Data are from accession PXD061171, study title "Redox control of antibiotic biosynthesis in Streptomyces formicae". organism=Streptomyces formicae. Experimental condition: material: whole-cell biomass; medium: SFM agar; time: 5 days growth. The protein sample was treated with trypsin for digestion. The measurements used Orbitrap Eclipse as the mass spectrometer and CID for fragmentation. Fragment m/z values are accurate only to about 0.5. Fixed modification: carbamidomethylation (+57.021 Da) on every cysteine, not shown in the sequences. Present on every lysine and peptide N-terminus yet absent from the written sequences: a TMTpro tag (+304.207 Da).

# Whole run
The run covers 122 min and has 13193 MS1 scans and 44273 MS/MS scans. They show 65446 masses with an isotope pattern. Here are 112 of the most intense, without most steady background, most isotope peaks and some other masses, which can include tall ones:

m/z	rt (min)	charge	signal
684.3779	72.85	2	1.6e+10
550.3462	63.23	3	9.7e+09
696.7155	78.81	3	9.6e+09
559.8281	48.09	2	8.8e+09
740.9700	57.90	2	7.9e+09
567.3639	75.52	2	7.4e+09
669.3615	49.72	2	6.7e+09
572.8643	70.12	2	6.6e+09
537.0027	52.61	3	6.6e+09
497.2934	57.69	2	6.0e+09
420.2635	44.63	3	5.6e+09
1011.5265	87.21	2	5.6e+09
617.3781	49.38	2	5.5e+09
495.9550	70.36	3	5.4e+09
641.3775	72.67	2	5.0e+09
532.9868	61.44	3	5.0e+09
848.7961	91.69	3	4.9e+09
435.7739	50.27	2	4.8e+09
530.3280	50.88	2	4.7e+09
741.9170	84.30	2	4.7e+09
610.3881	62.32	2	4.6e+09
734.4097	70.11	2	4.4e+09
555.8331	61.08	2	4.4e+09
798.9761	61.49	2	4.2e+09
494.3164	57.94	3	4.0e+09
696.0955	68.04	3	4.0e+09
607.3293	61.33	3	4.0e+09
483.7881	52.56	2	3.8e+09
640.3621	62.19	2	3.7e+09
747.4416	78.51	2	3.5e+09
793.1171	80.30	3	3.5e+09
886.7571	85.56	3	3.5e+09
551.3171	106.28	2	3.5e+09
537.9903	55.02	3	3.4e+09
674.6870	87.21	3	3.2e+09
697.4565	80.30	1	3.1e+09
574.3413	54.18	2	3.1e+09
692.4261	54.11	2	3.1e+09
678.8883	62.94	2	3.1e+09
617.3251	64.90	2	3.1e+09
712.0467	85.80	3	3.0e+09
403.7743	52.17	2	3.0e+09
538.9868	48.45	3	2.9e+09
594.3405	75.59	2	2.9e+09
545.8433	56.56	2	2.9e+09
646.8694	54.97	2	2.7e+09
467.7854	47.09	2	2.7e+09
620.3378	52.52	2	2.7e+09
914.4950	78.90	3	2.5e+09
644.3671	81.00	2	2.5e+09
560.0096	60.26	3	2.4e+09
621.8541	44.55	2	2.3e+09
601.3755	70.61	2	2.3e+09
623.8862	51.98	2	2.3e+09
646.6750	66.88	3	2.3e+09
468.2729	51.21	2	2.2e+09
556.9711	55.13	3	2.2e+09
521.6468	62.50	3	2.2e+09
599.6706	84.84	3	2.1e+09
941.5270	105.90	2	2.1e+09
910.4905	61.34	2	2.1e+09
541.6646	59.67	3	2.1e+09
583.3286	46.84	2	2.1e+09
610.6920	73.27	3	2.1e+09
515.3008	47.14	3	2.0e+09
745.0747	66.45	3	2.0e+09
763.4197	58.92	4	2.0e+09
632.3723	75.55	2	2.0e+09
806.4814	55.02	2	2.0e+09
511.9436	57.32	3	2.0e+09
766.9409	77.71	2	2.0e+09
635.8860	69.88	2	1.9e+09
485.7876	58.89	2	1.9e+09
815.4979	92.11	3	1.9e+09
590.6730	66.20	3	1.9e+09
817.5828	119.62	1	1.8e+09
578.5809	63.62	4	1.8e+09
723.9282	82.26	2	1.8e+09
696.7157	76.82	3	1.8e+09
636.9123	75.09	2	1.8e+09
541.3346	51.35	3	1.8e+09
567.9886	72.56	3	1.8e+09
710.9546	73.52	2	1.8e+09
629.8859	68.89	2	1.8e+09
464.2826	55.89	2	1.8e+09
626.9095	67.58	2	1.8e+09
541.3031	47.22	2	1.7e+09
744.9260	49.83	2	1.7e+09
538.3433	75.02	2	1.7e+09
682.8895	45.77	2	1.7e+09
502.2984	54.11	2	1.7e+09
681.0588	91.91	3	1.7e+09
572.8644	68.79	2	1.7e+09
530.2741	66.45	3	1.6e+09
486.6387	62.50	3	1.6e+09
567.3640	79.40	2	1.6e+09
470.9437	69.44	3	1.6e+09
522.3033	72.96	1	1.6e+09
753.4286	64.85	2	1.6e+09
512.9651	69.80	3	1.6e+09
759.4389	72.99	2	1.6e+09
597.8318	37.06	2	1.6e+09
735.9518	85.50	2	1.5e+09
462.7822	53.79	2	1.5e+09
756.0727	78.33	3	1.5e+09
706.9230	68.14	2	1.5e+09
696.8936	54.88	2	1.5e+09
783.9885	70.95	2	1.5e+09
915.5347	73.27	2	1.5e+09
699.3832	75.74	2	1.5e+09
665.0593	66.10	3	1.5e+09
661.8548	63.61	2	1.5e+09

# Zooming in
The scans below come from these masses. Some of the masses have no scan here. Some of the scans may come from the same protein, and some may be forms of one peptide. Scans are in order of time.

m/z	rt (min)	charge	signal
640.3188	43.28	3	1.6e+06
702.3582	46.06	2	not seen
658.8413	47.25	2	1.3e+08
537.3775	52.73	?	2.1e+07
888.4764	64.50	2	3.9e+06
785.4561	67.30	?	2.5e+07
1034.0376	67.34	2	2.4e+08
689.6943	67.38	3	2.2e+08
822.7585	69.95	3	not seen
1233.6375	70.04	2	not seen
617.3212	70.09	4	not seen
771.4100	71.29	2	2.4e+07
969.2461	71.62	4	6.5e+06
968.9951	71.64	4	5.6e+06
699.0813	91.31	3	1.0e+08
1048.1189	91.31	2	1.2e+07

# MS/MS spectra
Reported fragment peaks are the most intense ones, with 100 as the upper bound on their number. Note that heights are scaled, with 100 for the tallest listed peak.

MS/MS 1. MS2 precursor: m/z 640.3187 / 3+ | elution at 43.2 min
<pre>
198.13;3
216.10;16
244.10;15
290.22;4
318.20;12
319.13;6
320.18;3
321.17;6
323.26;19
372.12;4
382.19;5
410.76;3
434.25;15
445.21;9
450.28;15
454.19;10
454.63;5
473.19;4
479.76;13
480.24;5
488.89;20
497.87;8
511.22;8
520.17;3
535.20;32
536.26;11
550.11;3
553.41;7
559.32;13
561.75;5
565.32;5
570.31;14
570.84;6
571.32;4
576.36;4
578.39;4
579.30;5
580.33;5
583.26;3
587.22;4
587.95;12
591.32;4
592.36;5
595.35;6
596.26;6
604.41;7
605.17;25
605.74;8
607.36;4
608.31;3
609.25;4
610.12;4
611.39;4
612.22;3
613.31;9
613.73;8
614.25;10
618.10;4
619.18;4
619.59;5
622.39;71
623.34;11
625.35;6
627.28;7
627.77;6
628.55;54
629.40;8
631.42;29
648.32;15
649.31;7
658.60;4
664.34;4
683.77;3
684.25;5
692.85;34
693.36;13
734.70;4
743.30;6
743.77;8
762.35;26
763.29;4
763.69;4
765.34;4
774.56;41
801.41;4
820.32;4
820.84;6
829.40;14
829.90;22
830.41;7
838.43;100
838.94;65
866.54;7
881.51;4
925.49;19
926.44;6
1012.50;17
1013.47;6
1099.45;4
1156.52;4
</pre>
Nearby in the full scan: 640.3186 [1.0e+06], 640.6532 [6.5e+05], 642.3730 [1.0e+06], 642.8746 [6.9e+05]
Putative peptide: GSVQSGSSYNLTDSGR 99%
Matched peaks: 434.25 = y4 | 454.19 = y8-H2O++ or b7++ | 488.89 = b8-H2O++ | 497.87 = b8++ or y9-H2O++ | 535.20 = y5 | 536.26 = y5 13C | 613.31 = y12-H2O++ | 622.39 = y12++ | 648.32 = y6 | 649.31 = y6 13C | 692.85 = b11++ | 743.77 = b12++ | 762.35 = y7 | 925.49 = y8 | 926.44 = y8 13C | 1012.50 = y9 | 1013.47 = y9 13C | 1099.45 = y10 | 1156.52 = y11

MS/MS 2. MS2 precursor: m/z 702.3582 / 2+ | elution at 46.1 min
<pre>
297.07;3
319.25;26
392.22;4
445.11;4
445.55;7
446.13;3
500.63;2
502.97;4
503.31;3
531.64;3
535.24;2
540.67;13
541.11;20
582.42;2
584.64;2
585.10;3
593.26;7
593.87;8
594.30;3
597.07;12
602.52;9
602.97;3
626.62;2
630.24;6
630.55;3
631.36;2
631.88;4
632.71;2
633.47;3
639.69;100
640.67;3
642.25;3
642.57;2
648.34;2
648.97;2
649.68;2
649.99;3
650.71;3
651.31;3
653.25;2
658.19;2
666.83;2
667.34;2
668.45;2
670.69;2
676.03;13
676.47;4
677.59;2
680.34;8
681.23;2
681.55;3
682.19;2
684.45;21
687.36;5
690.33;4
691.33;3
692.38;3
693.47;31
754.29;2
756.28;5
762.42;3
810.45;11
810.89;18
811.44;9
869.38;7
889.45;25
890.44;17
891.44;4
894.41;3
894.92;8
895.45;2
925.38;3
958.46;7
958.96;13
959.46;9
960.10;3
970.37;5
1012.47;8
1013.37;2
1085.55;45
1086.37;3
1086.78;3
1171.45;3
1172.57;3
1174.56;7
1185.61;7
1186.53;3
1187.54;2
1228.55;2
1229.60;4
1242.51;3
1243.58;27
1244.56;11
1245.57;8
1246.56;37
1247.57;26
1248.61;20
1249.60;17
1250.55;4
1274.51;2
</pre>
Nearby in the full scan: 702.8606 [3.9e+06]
Relative to scan 1, the neutral mass is about 515.23 Da lighter. Recurring here: scan 1's y5, y6, y7, y8 and y9.
Putative peptide: SSYNLTDSGR 90%
Matched peaks: 319.25 = y3 | 392.22 = b1 | 535.24 = y5 | 630.24 = y6-H2O | 642.25 = b3 | 648.34 = y6 | 693.47 = precursor-H2O++ | 756.28 = b4 | 762.42 = y7 | 869.38 = b5 | 925.38 = y8 | 970.37 = b6 | 1012.47 = y9 | 1013.37 = y9 13C | 1085.55 = b7 | 1086.37 = b7 13C | 1172.57 = b8 | 1229.60 = b9

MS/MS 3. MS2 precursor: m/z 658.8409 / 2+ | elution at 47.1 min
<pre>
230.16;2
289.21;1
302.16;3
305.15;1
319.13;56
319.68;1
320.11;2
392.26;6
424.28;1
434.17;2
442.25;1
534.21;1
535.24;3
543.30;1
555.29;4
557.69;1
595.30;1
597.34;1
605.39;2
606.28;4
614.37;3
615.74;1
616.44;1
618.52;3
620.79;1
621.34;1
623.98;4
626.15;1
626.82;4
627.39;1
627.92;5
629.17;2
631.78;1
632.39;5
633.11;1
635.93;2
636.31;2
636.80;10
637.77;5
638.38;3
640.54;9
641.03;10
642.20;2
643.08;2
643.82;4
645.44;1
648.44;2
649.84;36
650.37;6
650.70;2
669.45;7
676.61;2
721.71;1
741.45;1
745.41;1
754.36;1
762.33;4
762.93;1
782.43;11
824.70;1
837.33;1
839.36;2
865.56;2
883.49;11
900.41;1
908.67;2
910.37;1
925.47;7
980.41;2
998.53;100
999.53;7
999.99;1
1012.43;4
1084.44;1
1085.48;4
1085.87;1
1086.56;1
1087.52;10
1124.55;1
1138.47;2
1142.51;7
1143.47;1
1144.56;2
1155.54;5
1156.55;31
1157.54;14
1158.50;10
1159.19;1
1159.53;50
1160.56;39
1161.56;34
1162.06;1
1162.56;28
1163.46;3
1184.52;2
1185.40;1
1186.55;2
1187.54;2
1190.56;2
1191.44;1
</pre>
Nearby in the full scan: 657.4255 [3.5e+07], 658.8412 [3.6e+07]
Compared with scan 2, this peptide measures about 87.03 Da lighter. Shared peaks include scan 2's b1, y3, y5, y6, y7 and y8. Shifted by that mass: scan 2's b3 to 555.29 (b2 here), b4 to 669.45 (b3 here), b5 to 782.43 (b4 here), b6 to 883.49 (b5 here), b7 to 998.53 (b6 here).
Putative peptide: SYNLTDSGR 99%
Matched peaks: 302.16 = y3-NH3 | 319.13 = y3 | 392.26 = b1 | 434.17 = y4 | 535.24 = y5 | 555.29 = b2 | 648.44 = y6 | 649.84 = precursor-H2O++ | 669.45 = b3 | 762.33 = y7 | 782.43 = b4 | 883.49 = b5 | 925.47 = y8 | 980.41 = b6-H2O | 998.53 = b6 | 999.53 = b6 13C | 1085.48 = b7 | 1142.51 = b8 | 1143.47 = b8 13C

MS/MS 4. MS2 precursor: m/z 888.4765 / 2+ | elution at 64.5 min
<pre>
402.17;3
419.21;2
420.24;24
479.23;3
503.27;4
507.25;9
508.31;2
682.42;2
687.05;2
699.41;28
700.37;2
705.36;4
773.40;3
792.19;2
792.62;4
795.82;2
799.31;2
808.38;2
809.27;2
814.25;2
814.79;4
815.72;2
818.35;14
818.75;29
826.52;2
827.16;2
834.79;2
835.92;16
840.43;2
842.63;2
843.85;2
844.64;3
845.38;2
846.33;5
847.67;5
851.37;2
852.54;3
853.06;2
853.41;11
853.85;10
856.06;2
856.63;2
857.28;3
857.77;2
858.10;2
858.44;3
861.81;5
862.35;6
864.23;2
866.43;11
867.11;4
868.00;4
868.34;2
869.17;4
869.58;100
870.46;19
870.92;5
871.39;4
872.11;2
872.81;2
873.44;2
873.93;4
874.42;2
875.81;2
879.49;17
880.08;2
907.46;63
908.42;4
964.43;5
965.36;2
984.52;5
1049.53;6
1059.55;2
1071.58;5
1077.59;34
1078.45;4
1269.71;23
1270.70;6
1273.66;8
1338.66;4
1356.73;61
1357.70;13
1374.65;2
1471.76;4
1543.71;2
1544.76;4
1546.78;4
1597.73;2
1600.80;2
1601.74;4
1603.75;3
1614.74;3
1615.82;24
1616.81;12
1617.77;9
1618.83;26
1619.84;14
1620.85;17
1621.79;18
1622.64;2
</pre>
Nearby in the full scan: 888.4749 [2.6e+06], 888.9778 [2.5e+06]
Putative peptide: DSPTSDGLPVTGIGR 99%
Matched peaks: 402.17 = y4 | 420.24 = b1 | 479.23 = a2 | 503.27 = y5 | 507.25 = b2 | 508.31 = b2 13C | 682.42 = y7-NH3 | 699.41 = y7 | 700.37 = y7 13C | 705.36 = b4 | 852.54 = y9-NH3 | 869.58 = y9 | 870.46 = y9 13C | 907.46 = b6 | 908.42 = b6 13C | 964.43 = b7 | 965.36 = b7 13C | 984.52 = y10 | 1049.53 = a8 | 1059.55 = b8-H2O | 1071.58 = y11 | 1077.59 = b8 | 1078.45 = b8 13C | 1269.71 = y13 | 1270.70 = y13 13C | 1273.66 = b10 | 1338.66 = y14-H2O | 1356.73 = y14 | 1357.70 = y14 13C | 1374.65 = b11 | 1544.76 = b13 | 1601.74 = b14

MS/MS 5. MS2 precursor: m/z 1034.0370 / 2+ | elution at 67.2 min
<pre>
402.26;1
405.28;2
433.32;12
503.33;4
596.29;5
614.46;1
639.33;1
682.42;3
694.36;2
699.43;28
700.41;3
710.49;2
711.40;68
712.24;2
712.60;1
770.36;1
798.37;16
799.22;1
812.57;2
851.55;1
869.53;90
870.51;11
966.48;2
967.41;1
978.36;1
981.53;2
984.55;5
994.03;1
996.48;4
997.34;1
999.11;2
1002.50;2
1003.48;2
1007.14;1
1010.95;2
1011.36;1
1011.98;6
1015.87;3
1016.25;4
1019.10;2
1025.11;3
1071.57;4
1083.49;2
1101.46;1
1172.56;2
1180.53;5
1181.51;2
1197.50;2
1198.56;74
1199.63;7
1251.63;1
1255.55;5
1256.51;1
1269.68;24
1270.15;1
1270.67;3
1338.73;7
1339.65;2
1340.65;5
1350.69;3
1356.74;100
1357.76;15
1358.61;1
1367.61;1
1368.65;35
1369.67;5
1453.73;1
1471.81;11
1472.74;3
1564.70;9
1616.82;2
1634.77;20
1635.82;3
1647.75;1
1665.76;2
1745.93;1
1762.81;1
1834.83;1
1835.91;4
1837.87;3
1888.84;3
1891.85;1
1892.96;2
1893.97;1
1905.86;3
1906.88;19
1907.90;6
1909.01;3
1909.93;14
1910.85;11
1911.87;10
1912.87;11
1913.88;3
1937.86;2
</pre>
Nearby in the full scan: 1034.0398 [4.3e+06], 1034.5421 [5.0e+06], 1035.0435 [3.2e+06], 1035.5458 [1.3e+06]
Relative to scan 4, this peptide measures about 291.12 Da heavier. The peaks in common include scan 4's y4, y5, y7, y9, y10, y11, y13 and y14. Moved by the same mass: scan 4's b1 to 711.40 (b3 here), b2 to 798.37 (b4 here), b4 to 996.48 (b6 here), b6 to 1198.56 (b8 here), b7 to 1255.55 (b9 here).
Putative peptide: QYDSPTSDGLPVTGIGR 99%
Matched peaks: 402.26 = y4 | 433.32 = b1 | 503.33 = y5 | 596.29 = b2 | 682.42 = y7-NH3 | 699.43 = y7 | 700.41 = y7 13C | 711.40 = b3 | 712.24 = b3 13C | 798.37 = b4 | 799.22 = b4 13C | 869.53 = y9 | 870.51 = y9 13C | 984.55 = y10 | 996.48 = b6 | 997.34 = b6 13C | 1025.11 = precursor-H2O++ | 1071.57 = y11 | 1083.49 = b7 | 1172.56 = y12 | 1180.53 = b8-H2O | 1198.56 = b8 | 1199.63 = b8 13C | 1255.55 = b9 | 1256.51 = b9 13C | 1269.68 = y13 | 1338.73 = y14-H2O | 1340.65 = a10 | 1350.69 = b10-H2O | 1356.74 = y14 | 1357.76 = y14 13C | 1368.65 = b10 | 1369.67 = b10 13C | 1471.81 = y15 | 1472.74 = y15 13C | 1564.70 = b12 | 1634.77 = y16 | 1635.82 = y16 13C | 1665.76 = b13 | 1835.91 = b15 | 1892.96 = b16 | 1893.97 = b16 13C

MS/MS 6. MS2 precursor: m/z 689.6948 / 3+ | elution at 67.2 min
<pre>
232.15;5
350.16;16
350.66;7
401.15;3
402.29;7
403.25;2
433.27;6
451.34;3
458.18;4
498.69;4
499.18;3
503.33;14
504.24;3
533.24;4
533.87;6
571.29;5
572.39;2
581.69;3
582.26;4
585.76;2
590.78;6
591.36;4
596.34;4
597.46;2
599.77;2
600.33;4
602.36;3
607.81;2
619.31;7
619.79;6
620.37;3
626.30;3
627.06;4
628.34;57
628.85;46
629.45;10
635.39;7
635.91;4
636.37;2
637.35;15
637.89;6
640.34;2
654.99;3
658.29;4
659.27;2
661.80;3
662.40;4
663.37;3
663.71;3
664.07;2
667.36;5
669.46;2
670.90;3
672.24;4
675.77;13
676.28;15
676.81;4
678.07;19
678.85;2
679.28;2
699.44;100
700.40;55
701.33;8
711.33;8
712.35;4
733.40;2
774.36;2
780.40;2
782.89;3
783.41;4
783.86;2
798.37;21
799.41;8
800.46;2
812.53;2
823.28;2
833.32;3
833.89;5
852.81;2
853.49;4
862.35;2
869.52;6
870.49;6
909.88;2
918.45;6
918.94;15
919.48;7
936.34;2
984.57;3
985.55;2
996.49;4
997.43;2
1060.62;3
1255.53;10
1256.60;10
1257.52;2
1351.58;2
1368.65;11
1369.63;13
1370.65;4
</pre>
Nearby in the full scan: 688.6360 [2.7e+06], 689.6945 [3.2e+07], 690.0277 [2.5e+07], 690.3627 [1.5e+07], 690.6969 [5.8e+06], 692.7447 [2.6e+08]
The same neutral mass as scan 5, at another charge and at about the same time. Recurring here: scan 5's b6, b9, b10, y4, y5, y7, y9 and y10.
Putative peptide: QYDSPTSDGLPVTGIGR 99%
Matched peaks: 232.15 = y2 | 350.16 = y7++ | 402.29 = y4 | 403.25 = y4 13C | 433.27 = b1 | 503.33 = y5 | 504.24 = y5 13C | 596.34 = b2 | 597.46 = b2 13C | 599.77 = b8++ | 602.36 = y6 | 628.34 = b9++ | 635.39 = y13++ | 675.77 = b10-H2O++ | 699.44 = y7 | 700.40 = y7 13C | 711.33 = b3 | 712.35 = b3 13C | 733.40 = b11++ | 780.40 = b4-H2O | 782.89 = b12++ | 798.37 = b4 | 799.41 = b4 13C | 812.53 = y8 | 869.52 = y9 | 918.94 = b15++ | 984.57 = y10 | 985.55 = y10 13C | 996.49 = b6 | 997.43 = b6 13C | 1255.53 = b9 | 1256.60 = b9 13C | 1368.65 = b10

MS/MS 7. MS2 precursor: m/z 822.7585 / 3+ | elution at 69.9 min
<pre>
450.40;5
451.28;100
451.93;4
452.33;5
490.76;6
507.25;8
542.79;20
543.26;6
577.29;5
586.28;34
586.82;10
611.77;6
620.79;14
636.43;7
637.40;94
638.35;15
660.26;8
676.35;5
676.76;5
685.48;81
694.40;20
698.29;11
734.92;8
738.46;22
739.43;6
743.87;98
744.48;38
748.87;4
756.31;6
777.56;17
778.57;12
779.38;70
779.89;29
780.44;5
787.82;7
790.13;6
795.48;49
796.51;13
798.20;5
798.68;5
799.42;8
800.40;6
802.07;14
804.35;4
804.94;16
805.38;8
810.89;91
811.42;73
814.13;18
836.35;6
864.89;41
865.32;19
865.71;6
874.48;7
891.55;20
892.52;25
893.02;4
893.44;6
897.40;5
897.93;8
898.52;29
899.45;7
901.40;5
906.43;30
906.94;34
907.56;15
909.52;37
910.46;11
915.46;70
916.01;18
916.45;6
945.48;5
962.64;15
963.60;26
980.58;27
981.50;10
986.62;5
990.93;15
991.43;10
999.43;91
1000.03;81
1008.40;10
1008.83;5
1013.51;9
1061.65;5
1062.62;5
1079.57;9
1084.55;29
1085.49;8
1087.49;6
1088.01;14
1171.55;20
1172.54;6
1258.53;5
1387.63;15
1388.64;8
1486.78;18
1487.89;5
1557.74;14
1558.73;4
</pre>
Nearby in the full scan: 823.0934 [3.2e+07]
Putative peptide: ETYTVDASSEVANGTWK 99%
Matched peaks: 451.28 = y1 | 490.76 = y6++ | 507.25 = a2 or b6++ | 577.29 = b8-H2O++ | 586.28 = b8++ | 620.79 = b9-H2O++ | 637.40 = y2 | 638.35 = y2 13C | 685.48 = b10-H2O++ | 694.40 = b10++ | 698.29 = b3 | 734.92 = b11-H2O++ | 738.46 = y3 | 739.43 = y3 13C | 743.87 = b11++ | 777.56 = y4-H2O | 779.38 = b12++ | 795.48 = y4 | 796.51 = y4 13C | 799.42 = b4 | 836.35 = b13++ | 864.89 = b14++ | 891.55 = y5-H2O | 892.52 = y5-NH3 | 898.52 = b5 | 899.45 = b5 13C | 906.43 = b15-H2O++ | 909.52 = y5 | 910.46 = y5 13C | 915.46 = b15++ | 962.64 = y6-H2O | 963.60 = y6-NH3 | 980.58 = y6 | 981.50 = y6 13C | 999.43 = b16-H2O++ | 1013.51 = b6 | 1061.65 = y7-H2O | 1062.62 = y7-NH3 | 1079.57 = y7 | 1084.55 = b7 | 1085.49 = b7 13C | 1171.55 = b8 | 1172.54 = b8 13C | 1258.53 = b9 | 1387.63 = b10 | 1388.64 = b10 13C | 1486.78 = b11 | 1487.89 = b11 13C | 1557.74 = b12 | 1558.73 = b12 13C

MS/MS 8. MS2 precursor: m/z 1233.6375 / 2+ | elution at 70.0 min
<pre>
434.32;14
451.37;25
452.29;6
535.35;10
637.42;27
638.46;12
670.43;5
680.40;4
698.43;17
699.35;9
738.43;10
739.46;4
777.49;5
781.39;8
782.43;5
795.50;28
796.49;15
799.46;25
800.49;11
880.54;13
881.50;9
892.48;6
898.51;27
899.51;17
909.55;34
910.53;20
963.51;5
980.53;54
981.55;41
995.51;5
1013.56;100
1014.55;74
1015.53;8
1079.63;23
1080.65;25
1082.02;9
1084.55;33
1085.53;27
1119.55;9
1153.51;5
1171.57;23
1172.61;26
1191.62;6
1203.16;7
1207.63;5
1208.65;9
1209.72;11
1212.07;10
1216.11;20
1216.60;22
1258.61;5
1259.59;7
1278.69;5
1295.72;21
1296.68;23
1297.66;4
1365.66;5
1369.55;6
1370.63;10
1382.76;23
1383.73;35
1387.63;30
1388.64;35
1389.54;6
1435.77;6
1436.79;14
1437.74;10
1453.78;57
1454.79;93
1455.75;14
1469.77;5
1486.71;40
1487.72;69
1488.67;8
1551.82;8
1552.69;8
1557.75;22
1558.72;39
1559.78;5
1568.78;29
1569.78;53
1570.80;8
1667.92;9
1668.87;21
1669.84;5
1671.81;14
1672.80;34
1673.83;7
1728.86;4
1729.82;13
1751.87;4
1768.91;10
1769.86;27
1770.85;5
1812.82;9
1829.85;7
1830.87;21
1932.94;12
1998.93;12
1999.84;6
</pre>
Same neutral mass as scan 7, in a different charge state and at about the same time. Shared peaks include scan 7's b12, y1, y2, y3, y4, y5, y6 and y7.
Putative peptide: ETYTVDASSEVANGTWK 99%
Matched peaks: 434.32 = b1 | 451.37 = y1 | 452.29 = y1 13C | 535.35 = b2 | 637.42 = y2 | 638.46 = y2 13C | 670.43 = a3 | 680.40 = b3-H2O | 698.43 = b3 | 699.35 = b3 13C | 738.43 = y3 | 739.46 = y3 13C | 777.49 = y4-H2O | 781.39 = b4-H2O | 795.50 = y4 | 796.49 = y4 13C | 799.46 = b4 | 800.49 = b4 13C | 880.54 = b5-H2O | 881.50 = b5-H2O 13C | 892.48 = y5-NH3 | 898.51 = b5 | 899.51 = b5 13C | 909.55 = y5 | 910.53 = y5 13C | 963.51 = y6-NH3 | 980.53 = y6 | 981.55 = y6 13C | 995.51 = b6-H2O | 1013.56 = b6 | 1014.55 = b6 13C | 1079.63 = y7 | 1084.55 = b7 | 1085.53 = b7 13C | 1153.51 = b8-H2O | 1171.57 = b8 | 1191.62 = y8-NH3 | 1208.65 = y8 | 1258.61 = b9 | 1278.69 = y9-NH3 | 1295.72 = y9 | 1365.66 = y10-NH3 | 1369.55 = b10-H2O | 1382.76 = y10 | 1387.63 = b10 | 1435.77 = y11-H2O | 1436.79 = y11-NH3 | 1437.74 = y11-NH3 13C | 1453.78 = y11 | 1486.71 = b11 | 1551.82 = y12-NH3 | 1552.69 = y12-NH3 13C | 1557.75 = b12 | 1568.78 = y12 | 1667.92 = y13 | 1671.81 = b13 | 1728.86 = b14 | 1751.87 = y14-NH3 | 1768.91 = y14 | 1812.82 = b15-NH3 | 1829.85 = b15 | 1998.93 = b16-NH3 | 1999.84 = b16-NH3 13C

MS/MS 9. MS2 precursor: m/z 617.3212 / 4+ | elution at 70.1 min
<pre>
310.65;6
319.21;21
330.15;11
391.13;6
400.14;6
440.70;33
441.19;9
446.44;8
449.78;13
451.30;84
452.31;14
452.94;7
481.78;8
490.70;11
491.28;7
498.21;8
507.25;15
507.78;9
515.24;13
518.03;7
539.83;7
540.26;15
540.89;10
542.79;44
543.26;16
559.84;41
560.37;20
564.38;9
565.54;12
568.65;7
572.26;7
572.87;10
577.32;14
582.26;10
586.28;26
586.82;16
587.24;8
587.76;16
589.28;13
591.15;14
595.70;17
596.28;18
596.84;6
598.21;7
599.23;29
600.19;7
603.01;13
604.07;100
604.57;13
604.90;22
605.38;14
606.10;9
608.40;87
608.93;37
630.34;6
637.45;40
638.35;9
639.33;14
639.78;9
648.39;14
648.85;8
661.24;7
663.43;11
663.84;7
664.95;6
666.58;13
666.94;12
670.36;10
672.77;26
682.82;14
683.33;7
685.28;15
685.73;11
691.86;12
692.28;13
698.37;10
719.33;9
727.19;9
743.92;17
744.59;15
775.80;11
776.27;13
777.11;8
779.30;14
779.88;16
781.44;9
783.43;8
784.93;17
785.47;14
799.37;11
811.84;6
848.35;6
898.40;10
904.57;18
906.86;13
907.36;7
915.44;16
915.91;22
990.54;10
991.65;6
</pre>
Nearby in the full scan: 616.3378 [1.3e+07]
Same neutral mass as scan 7, at another charge and at about the same time. The peaks in common include scan 7's b3, b4, b5, b8++, b11++, b15++, y1 and y2.
Putative peptide: ETYTVDASSEVANGTWK 99%
Matched peaks: 451.30 = y1 | 452.31 = y1 13C | 542.79 = b7++ | 586.28 = b8++ | 637.45 = y2 | 638.35 = y2 13C | 648.39 = y9++ | 670.36 = a3 | 691.86 = y10++ | 698.37 = b3 | 743.92 = b11++ | 781.44 = b4-H2O | 784.93 = y12++ | 799.37 = b4 | 898.40 = b5 | 915.44 = b15++

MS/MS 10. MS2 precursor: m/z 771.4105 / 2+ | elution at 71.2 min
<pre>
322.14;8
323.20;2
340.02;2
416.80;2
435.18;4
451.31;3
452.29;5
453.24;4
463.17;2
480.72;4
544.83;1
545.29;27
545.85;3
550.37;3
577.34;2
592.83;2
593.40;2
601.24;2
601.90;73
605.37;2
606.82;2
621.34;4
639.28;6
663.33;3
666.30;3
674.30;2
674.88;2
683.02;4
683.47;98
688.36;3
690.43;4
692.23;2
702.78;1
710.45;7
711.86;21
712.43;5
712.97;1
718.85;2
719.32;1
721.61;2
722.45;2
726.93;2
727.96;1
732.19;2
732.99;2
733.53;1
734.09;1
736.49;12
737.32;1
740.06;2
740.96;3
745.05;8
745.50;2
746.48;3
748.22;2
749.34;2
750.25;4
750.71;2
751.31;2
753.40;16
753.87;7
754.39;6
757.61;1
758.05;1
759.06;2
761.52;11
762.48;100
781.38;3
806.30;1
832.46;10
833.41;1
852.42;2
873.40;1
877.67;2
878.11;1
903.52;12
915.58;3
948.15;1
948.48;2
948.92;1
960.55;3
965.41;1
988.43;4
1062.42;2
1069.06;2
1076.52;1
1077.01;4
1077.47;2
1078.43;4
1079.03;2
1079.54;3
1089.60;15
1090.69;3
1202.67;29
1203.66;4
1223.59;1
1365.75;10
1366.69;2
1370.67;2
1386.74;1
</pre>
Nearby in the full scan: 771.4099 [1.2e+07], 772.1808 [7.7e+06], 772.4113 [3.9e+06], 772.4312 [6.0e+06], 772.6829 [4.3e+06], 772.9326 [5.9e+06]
Putative peptide: NGTLAAAGELYGT 99%
Matched peaks: 322.14 = y3-H2O | 435.18 = y4-H2O | 453.24 = y4 | 621.34 = y6-H2O | 639.28 = y6 | 690.43 = b4 | 710.45 = y7 | 761.52 = b5 | 762.48 = precursor-H2O++ | 781.38 = y8 | 832.46 = b6 | 833.41 = b6 13C | 852.42 = y9 | 903.52 = b7 | 960.55 = b8 | 1089.60 = b9 | 1090.69 = b9 13C | 1202.67 = b10 | 1203.66 = b10 13C | 1365.75 = b11 | 1366.69 = b11 13C

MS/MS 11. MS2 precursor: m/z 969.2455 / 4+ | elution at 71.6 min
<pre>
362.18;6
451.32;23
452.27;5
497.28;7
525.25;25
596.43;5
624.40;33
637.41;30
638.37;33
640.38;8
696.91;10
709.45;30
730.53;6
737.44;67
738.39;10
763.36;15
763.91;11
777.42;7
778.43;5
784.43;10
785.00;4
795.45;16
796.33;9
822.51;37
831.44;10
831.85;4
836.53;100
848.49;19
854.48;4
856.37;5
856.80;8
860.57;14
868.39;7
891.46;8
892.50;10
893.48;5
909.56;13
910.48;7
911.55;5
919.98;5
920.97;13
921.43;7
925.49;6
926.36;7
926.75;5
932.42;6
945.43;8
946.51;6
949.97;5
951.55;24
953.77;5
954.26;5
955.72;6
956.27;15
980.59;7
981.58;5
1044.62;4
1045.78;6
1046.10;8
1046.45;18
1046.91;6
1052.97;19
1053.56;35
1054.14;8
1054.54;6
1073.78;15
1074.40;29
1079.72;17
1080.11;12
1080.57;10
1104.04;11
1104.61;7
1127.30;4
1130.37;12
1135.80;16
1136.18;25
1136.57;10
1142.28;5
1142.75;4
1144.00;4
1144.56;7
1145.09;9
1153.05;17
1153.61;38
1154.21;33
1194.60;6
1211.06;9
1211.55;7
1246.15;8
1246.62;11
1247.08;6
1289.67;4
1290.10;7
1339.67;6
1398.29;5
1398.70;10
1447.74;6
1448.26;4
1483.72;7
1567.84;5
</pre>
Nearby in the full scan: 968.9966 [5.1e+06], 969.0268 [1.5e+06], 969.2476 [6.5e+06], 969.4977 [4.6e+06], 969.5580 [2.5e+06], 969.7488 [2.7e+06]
Putative peptide: AASGSDSADNVKETYTVDASSEVANGTWK with an M+1 precursor 70%; or AASGSDSADN[Deamidated]VKETYTVDASSEVANGTWK 25%
The 1 Da shift has two readings: isotope or deamidation.
Matched peaks, assuming the first: 451.32 = y1 | 452.27 = y1 13C | 637.41 = y2 | 640.38 = b11++ | 777.42 = y4-H2O | 785.00 = y12++ | 795.45 = y4 | 796.33 = y4 13C | 892.50 = y5-NH3 | 893.48 = y5-NH3 13C | 909.56 = y5 | 910.48 = y5 13C | 920.97 = b13++ | 951.55 = b8 | 980.59 = y6 | 981.58 = y6 13C | 1052.97 = b15++ | 1079.72 = y7 | 1104.04 = b16++ | 1153.05 = b17++ | 1211.06 = b18++ | 1246.62 = b19++ | 1289.67 = b20++

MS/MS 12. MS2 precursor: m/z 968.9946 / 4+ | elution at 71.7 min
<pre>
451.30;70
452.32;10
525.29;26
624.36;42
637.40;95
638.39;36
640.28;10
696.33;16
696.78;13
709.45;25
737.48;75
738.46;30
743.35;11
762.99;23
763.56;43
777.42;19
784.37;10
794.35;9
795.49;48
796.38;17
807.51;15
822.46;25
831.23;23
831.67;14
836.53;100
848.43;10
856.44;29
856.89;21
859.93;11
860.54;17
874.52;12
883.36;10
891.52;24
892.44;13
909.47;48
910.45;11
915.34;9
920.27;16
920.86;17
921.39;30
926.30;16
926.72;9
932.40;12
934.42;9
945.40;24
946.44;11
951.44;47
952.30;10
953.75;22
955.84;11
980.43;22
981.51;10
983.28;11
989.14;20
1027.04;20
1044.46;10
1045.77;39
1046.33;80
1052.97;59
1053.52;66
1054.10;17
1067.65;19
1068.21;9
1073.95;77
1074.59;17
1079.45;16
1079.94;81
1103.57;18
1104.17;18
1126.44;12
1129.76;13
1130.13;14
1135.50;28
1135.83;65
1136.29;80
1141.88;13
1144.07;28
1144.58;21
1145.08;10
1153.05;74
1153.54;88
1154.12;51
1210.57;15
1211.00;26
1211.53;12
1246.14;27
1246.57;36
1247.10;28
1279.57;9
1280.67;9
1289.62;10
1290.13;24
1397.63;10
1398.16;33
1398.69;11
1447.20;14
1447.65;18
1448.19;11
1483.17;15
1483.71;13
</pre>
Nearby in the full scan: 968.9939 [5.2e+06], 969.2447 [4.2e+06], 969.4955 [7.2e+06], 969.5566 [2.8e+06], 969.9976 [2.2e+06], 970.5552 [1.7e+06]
Relative to scan 8, the neutral mass is about 1406.69 Da heavier. Shared peaks include scan 8's y1, y2, y3, y4, y5 and y6.
Putative peptide: AASGSDSADNVKETYTVDASSEVANGTWK 99%
Matched peaks: 451.30 = y1 | 452.32 = y1 13C | 637.40 = y2 | 638.39 = y2 13C | 738.46 = y3 | 777.42 = y4-H2O | 795.49 = y4 | 796.38 = y4 13C | 856.44 = b12++ | 891.52 = y5-H2O | 909.47 = y5 | 910.45 = y5 13C | 951.44 = b8 | 952.30 = b8 13C | 980.43 = y6 | 981.51 = y6 13C | 1053.52 = b15++ | 1103.57 = b16++ | 1153.54 = b17++ | 1210.57 = b18++ | 1246.57 = b19++ | 1279.57 = b11 | 1280.67 = b11 13C | 1290.13 = b20++ | 1398.16 = b22++ | 1447.20 = b23++

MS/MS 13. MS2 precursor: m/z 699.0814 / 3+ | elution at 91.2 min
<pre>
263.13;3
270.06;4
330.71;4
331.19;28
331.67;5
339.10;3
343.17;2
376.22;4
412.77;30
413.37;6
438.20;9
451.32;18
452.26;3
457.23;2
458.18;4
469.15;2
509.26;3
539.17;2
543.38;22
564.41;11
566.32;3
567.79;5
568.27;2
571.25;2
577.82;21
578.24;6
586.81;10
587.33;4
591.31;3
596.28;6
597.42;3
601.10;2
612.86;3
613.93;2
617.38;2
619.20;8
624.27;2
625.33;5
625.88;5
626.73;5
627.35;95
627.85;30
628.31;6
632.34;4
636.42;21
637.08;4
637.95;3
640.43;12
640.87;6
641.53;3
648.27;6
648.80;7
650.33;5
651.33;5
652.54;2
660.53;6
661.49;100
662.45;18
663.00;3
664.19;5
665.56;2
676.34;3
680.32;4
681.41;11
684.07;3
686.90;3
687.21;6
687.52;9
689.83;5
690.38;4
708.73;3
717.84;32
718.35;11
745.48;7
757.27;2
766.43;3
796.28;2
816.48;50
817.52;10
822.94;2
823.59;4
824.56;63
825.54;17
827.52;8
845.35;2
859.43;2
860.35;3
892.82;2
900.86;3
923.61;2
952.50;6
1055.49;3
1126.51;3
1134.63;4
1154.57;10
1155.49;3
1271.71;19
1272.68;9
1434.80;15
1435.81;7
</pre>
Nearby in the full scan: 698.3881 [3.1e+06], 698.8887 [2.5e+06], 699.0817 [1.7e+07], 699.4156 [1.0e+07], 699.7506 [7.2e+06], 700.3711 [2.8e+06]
Putative peptide: VDLLAPDGSVYPLK 99%
Matched peaks: 331.19 = y3++ | 412.77 = y4++ | 451.32 = y1 | 452.26 = y1 13C | 543.38 = b8++ | 564.41 = y2 | 577.82 = b9-H2O++ | 586.81 = b9++ | 627.35 = b10-H2O++ | 632.34 = b3 | 636.42 = b10++ | 640.43 = y9++ | 661.49 = y3 | 662.45 = y3 13C | 717.84 = b11++ | 745.48 = b4 | 766.43 = b12++ | 816.48 = b5 | 817.52 = b5 13C | 822.94 = b13++ | 824.56 = y4 | 825.54 = y4 13C | 923.61 = y5 | 1154.57 = b9-H2O | 1155.49 = b9-H2O 13C | 1271.71 = b10 | 1272.68 = b10 13C | 1434.80 = b11 | 1435.81 = b11 13C

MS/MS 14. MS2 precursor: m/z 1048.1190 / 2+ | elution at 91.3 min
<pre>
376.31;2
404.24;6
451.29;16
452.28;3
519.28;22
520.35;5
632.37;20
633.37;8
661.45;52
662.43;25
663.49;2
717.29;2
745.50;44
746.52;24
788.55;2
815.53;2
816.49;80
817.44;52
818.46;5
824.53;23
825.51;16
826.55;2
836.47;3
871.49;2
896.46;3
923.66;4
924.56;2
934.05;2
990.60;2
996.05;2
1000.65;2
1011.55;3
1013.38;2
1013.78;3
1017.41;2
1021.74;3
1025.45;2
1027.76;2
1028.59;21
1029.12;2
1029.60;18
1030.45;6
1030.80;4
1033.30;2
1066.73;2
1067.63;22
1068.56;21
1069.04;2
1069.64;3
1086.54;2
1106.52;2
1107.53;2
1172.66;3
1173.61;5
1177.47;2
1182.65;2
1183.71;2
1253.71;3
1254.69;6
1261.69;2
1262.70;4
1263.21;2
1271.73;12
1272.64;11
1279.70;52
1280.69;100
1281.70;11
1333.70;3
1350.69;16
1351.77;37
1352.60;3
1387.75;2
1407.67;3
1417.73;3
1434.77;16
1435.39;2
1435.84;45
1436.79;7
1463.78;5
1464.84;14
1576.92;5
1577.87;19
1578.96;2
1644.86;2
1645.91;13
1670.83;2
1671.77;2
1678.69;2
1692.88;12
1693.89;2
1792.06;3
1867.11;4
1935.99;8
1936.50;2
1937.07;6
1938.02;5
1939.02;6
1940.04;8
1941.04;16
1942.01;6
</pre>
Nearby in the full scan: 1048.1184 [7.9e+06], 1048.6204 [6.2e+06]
Same neutral mass as scan 13, at another charge and at about the same time. Shared peaks include scan 13's b4, b5, b10, b11, y1, y3, y4 and y5.
Putative peptide: VDLLAPDGSVYPLK 99%
Matched peaks: 376.31 = a1 | 404.24 = b1 | 451.29 = y1 | 452.28 = y1 13C | 519.28 = b2 | 520.35 = b2 13C | 632.37 = b3 | 633.37 = b3 13C | 661.45 = y3 | 662.43 = y3 13C | 745.50 = b4 | 746.52 = b4 13C | 816.49 = b5 | 817.44 = b5 13C | 824.53 = y4 | 825.51 = y4 13C | 923.66 = y5 | 924.56 = y5 13C | 1011.55 = b7-NH3 | 1028.59 = b7 | 1067.63 = y7 | 1172.66 = b9 | 1182.65 = y8 | 1183.71 = y8 13C | 1253.71 = b10-H2O | 1254.69 = b10-NH3 | 1261.69 = y9-H2O | 1262.70 = y9-NH3 | 1271.73 = b10 | 1272.64 = b10 13C | 1279.70 = y9 | 1333.70 = y10-NH3 | 1350.69 = y10 | 1417.73 = b11-NH3 | 1434.77 = b11 | 1463.78 = y11 | 1576.92 = y12 | 1644.86 = b13

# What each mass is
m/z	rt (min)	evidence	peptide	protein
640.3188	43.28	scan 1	GSVQSGSSYNLTDSGR	Neutral metalloproteinase (A0A291QGJ2)
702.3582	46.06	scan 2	SSYNLTDSGR	Neutral metalloproteinase (A0A291QGJ2)
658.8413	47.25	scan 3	SYNLTDSGR	Neutral metalloproteinase (A0A291QGJ2)
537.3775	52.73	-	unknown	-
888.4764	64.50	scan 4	DSPTSDGLPVTGIGR	Neutral metalloproteinase (A0A291QGJ2)
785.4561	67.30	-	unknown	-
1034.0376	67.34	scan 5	QYDSPTSDGLPVTGIGR	Neutral metalloproteinase (A0A291QGJ2)
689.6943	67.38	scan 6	QYDSPTSDGLPVTGIGR	Neutral metalloproteinase (A0A291QGJ2)
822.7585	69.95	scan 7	ETYTVDASSEVANGTWK	Neutral metalloproteinase (A0A291QGJ2)
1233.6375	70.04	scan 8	ETYTVDASSEVANGTWK	Neutral metalloproteinase (A0A291QGJ2)
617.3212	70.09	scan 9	ETYTVDASSEVANGTWK	Neutral metalloproteinase (A0A291QGJ2)
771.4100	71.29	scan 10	NGTLAAAGELYGT	Neutral metalloproteinase (A0A291QGJ2)
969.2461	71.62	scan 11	AASGSDSADNVKETYTVDASSEVANGTWK with an M+1 precursor (uncertain)	Neutral metalloproteinase (A0A291QGJ2)
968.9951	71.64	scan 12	AASGSDSADNVKETYTVDASSEVANGTWK	Neutral metalloproteinase (A0A291QGJ2)
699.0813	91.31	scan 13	VDLLAPDGSVYPLK	Neutral metalloproteinase (A0A291QGJ2)
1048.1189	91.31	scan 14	VDLLAPDGSVYPLK	Neutral metalloproteinase (A0A291QGJ2)

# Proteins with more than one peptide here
- Scans 1, 2, 3, 4, 5, 6, 7, 8, 9, 10, 11, 12, 13 and 14: 9 peptides of Neutral metalloproteinase (KY5_5586c, A0A291QGJ2). These scans cover residues 242-257, 481-497, 523-535 and 613-655 of its 677 residues.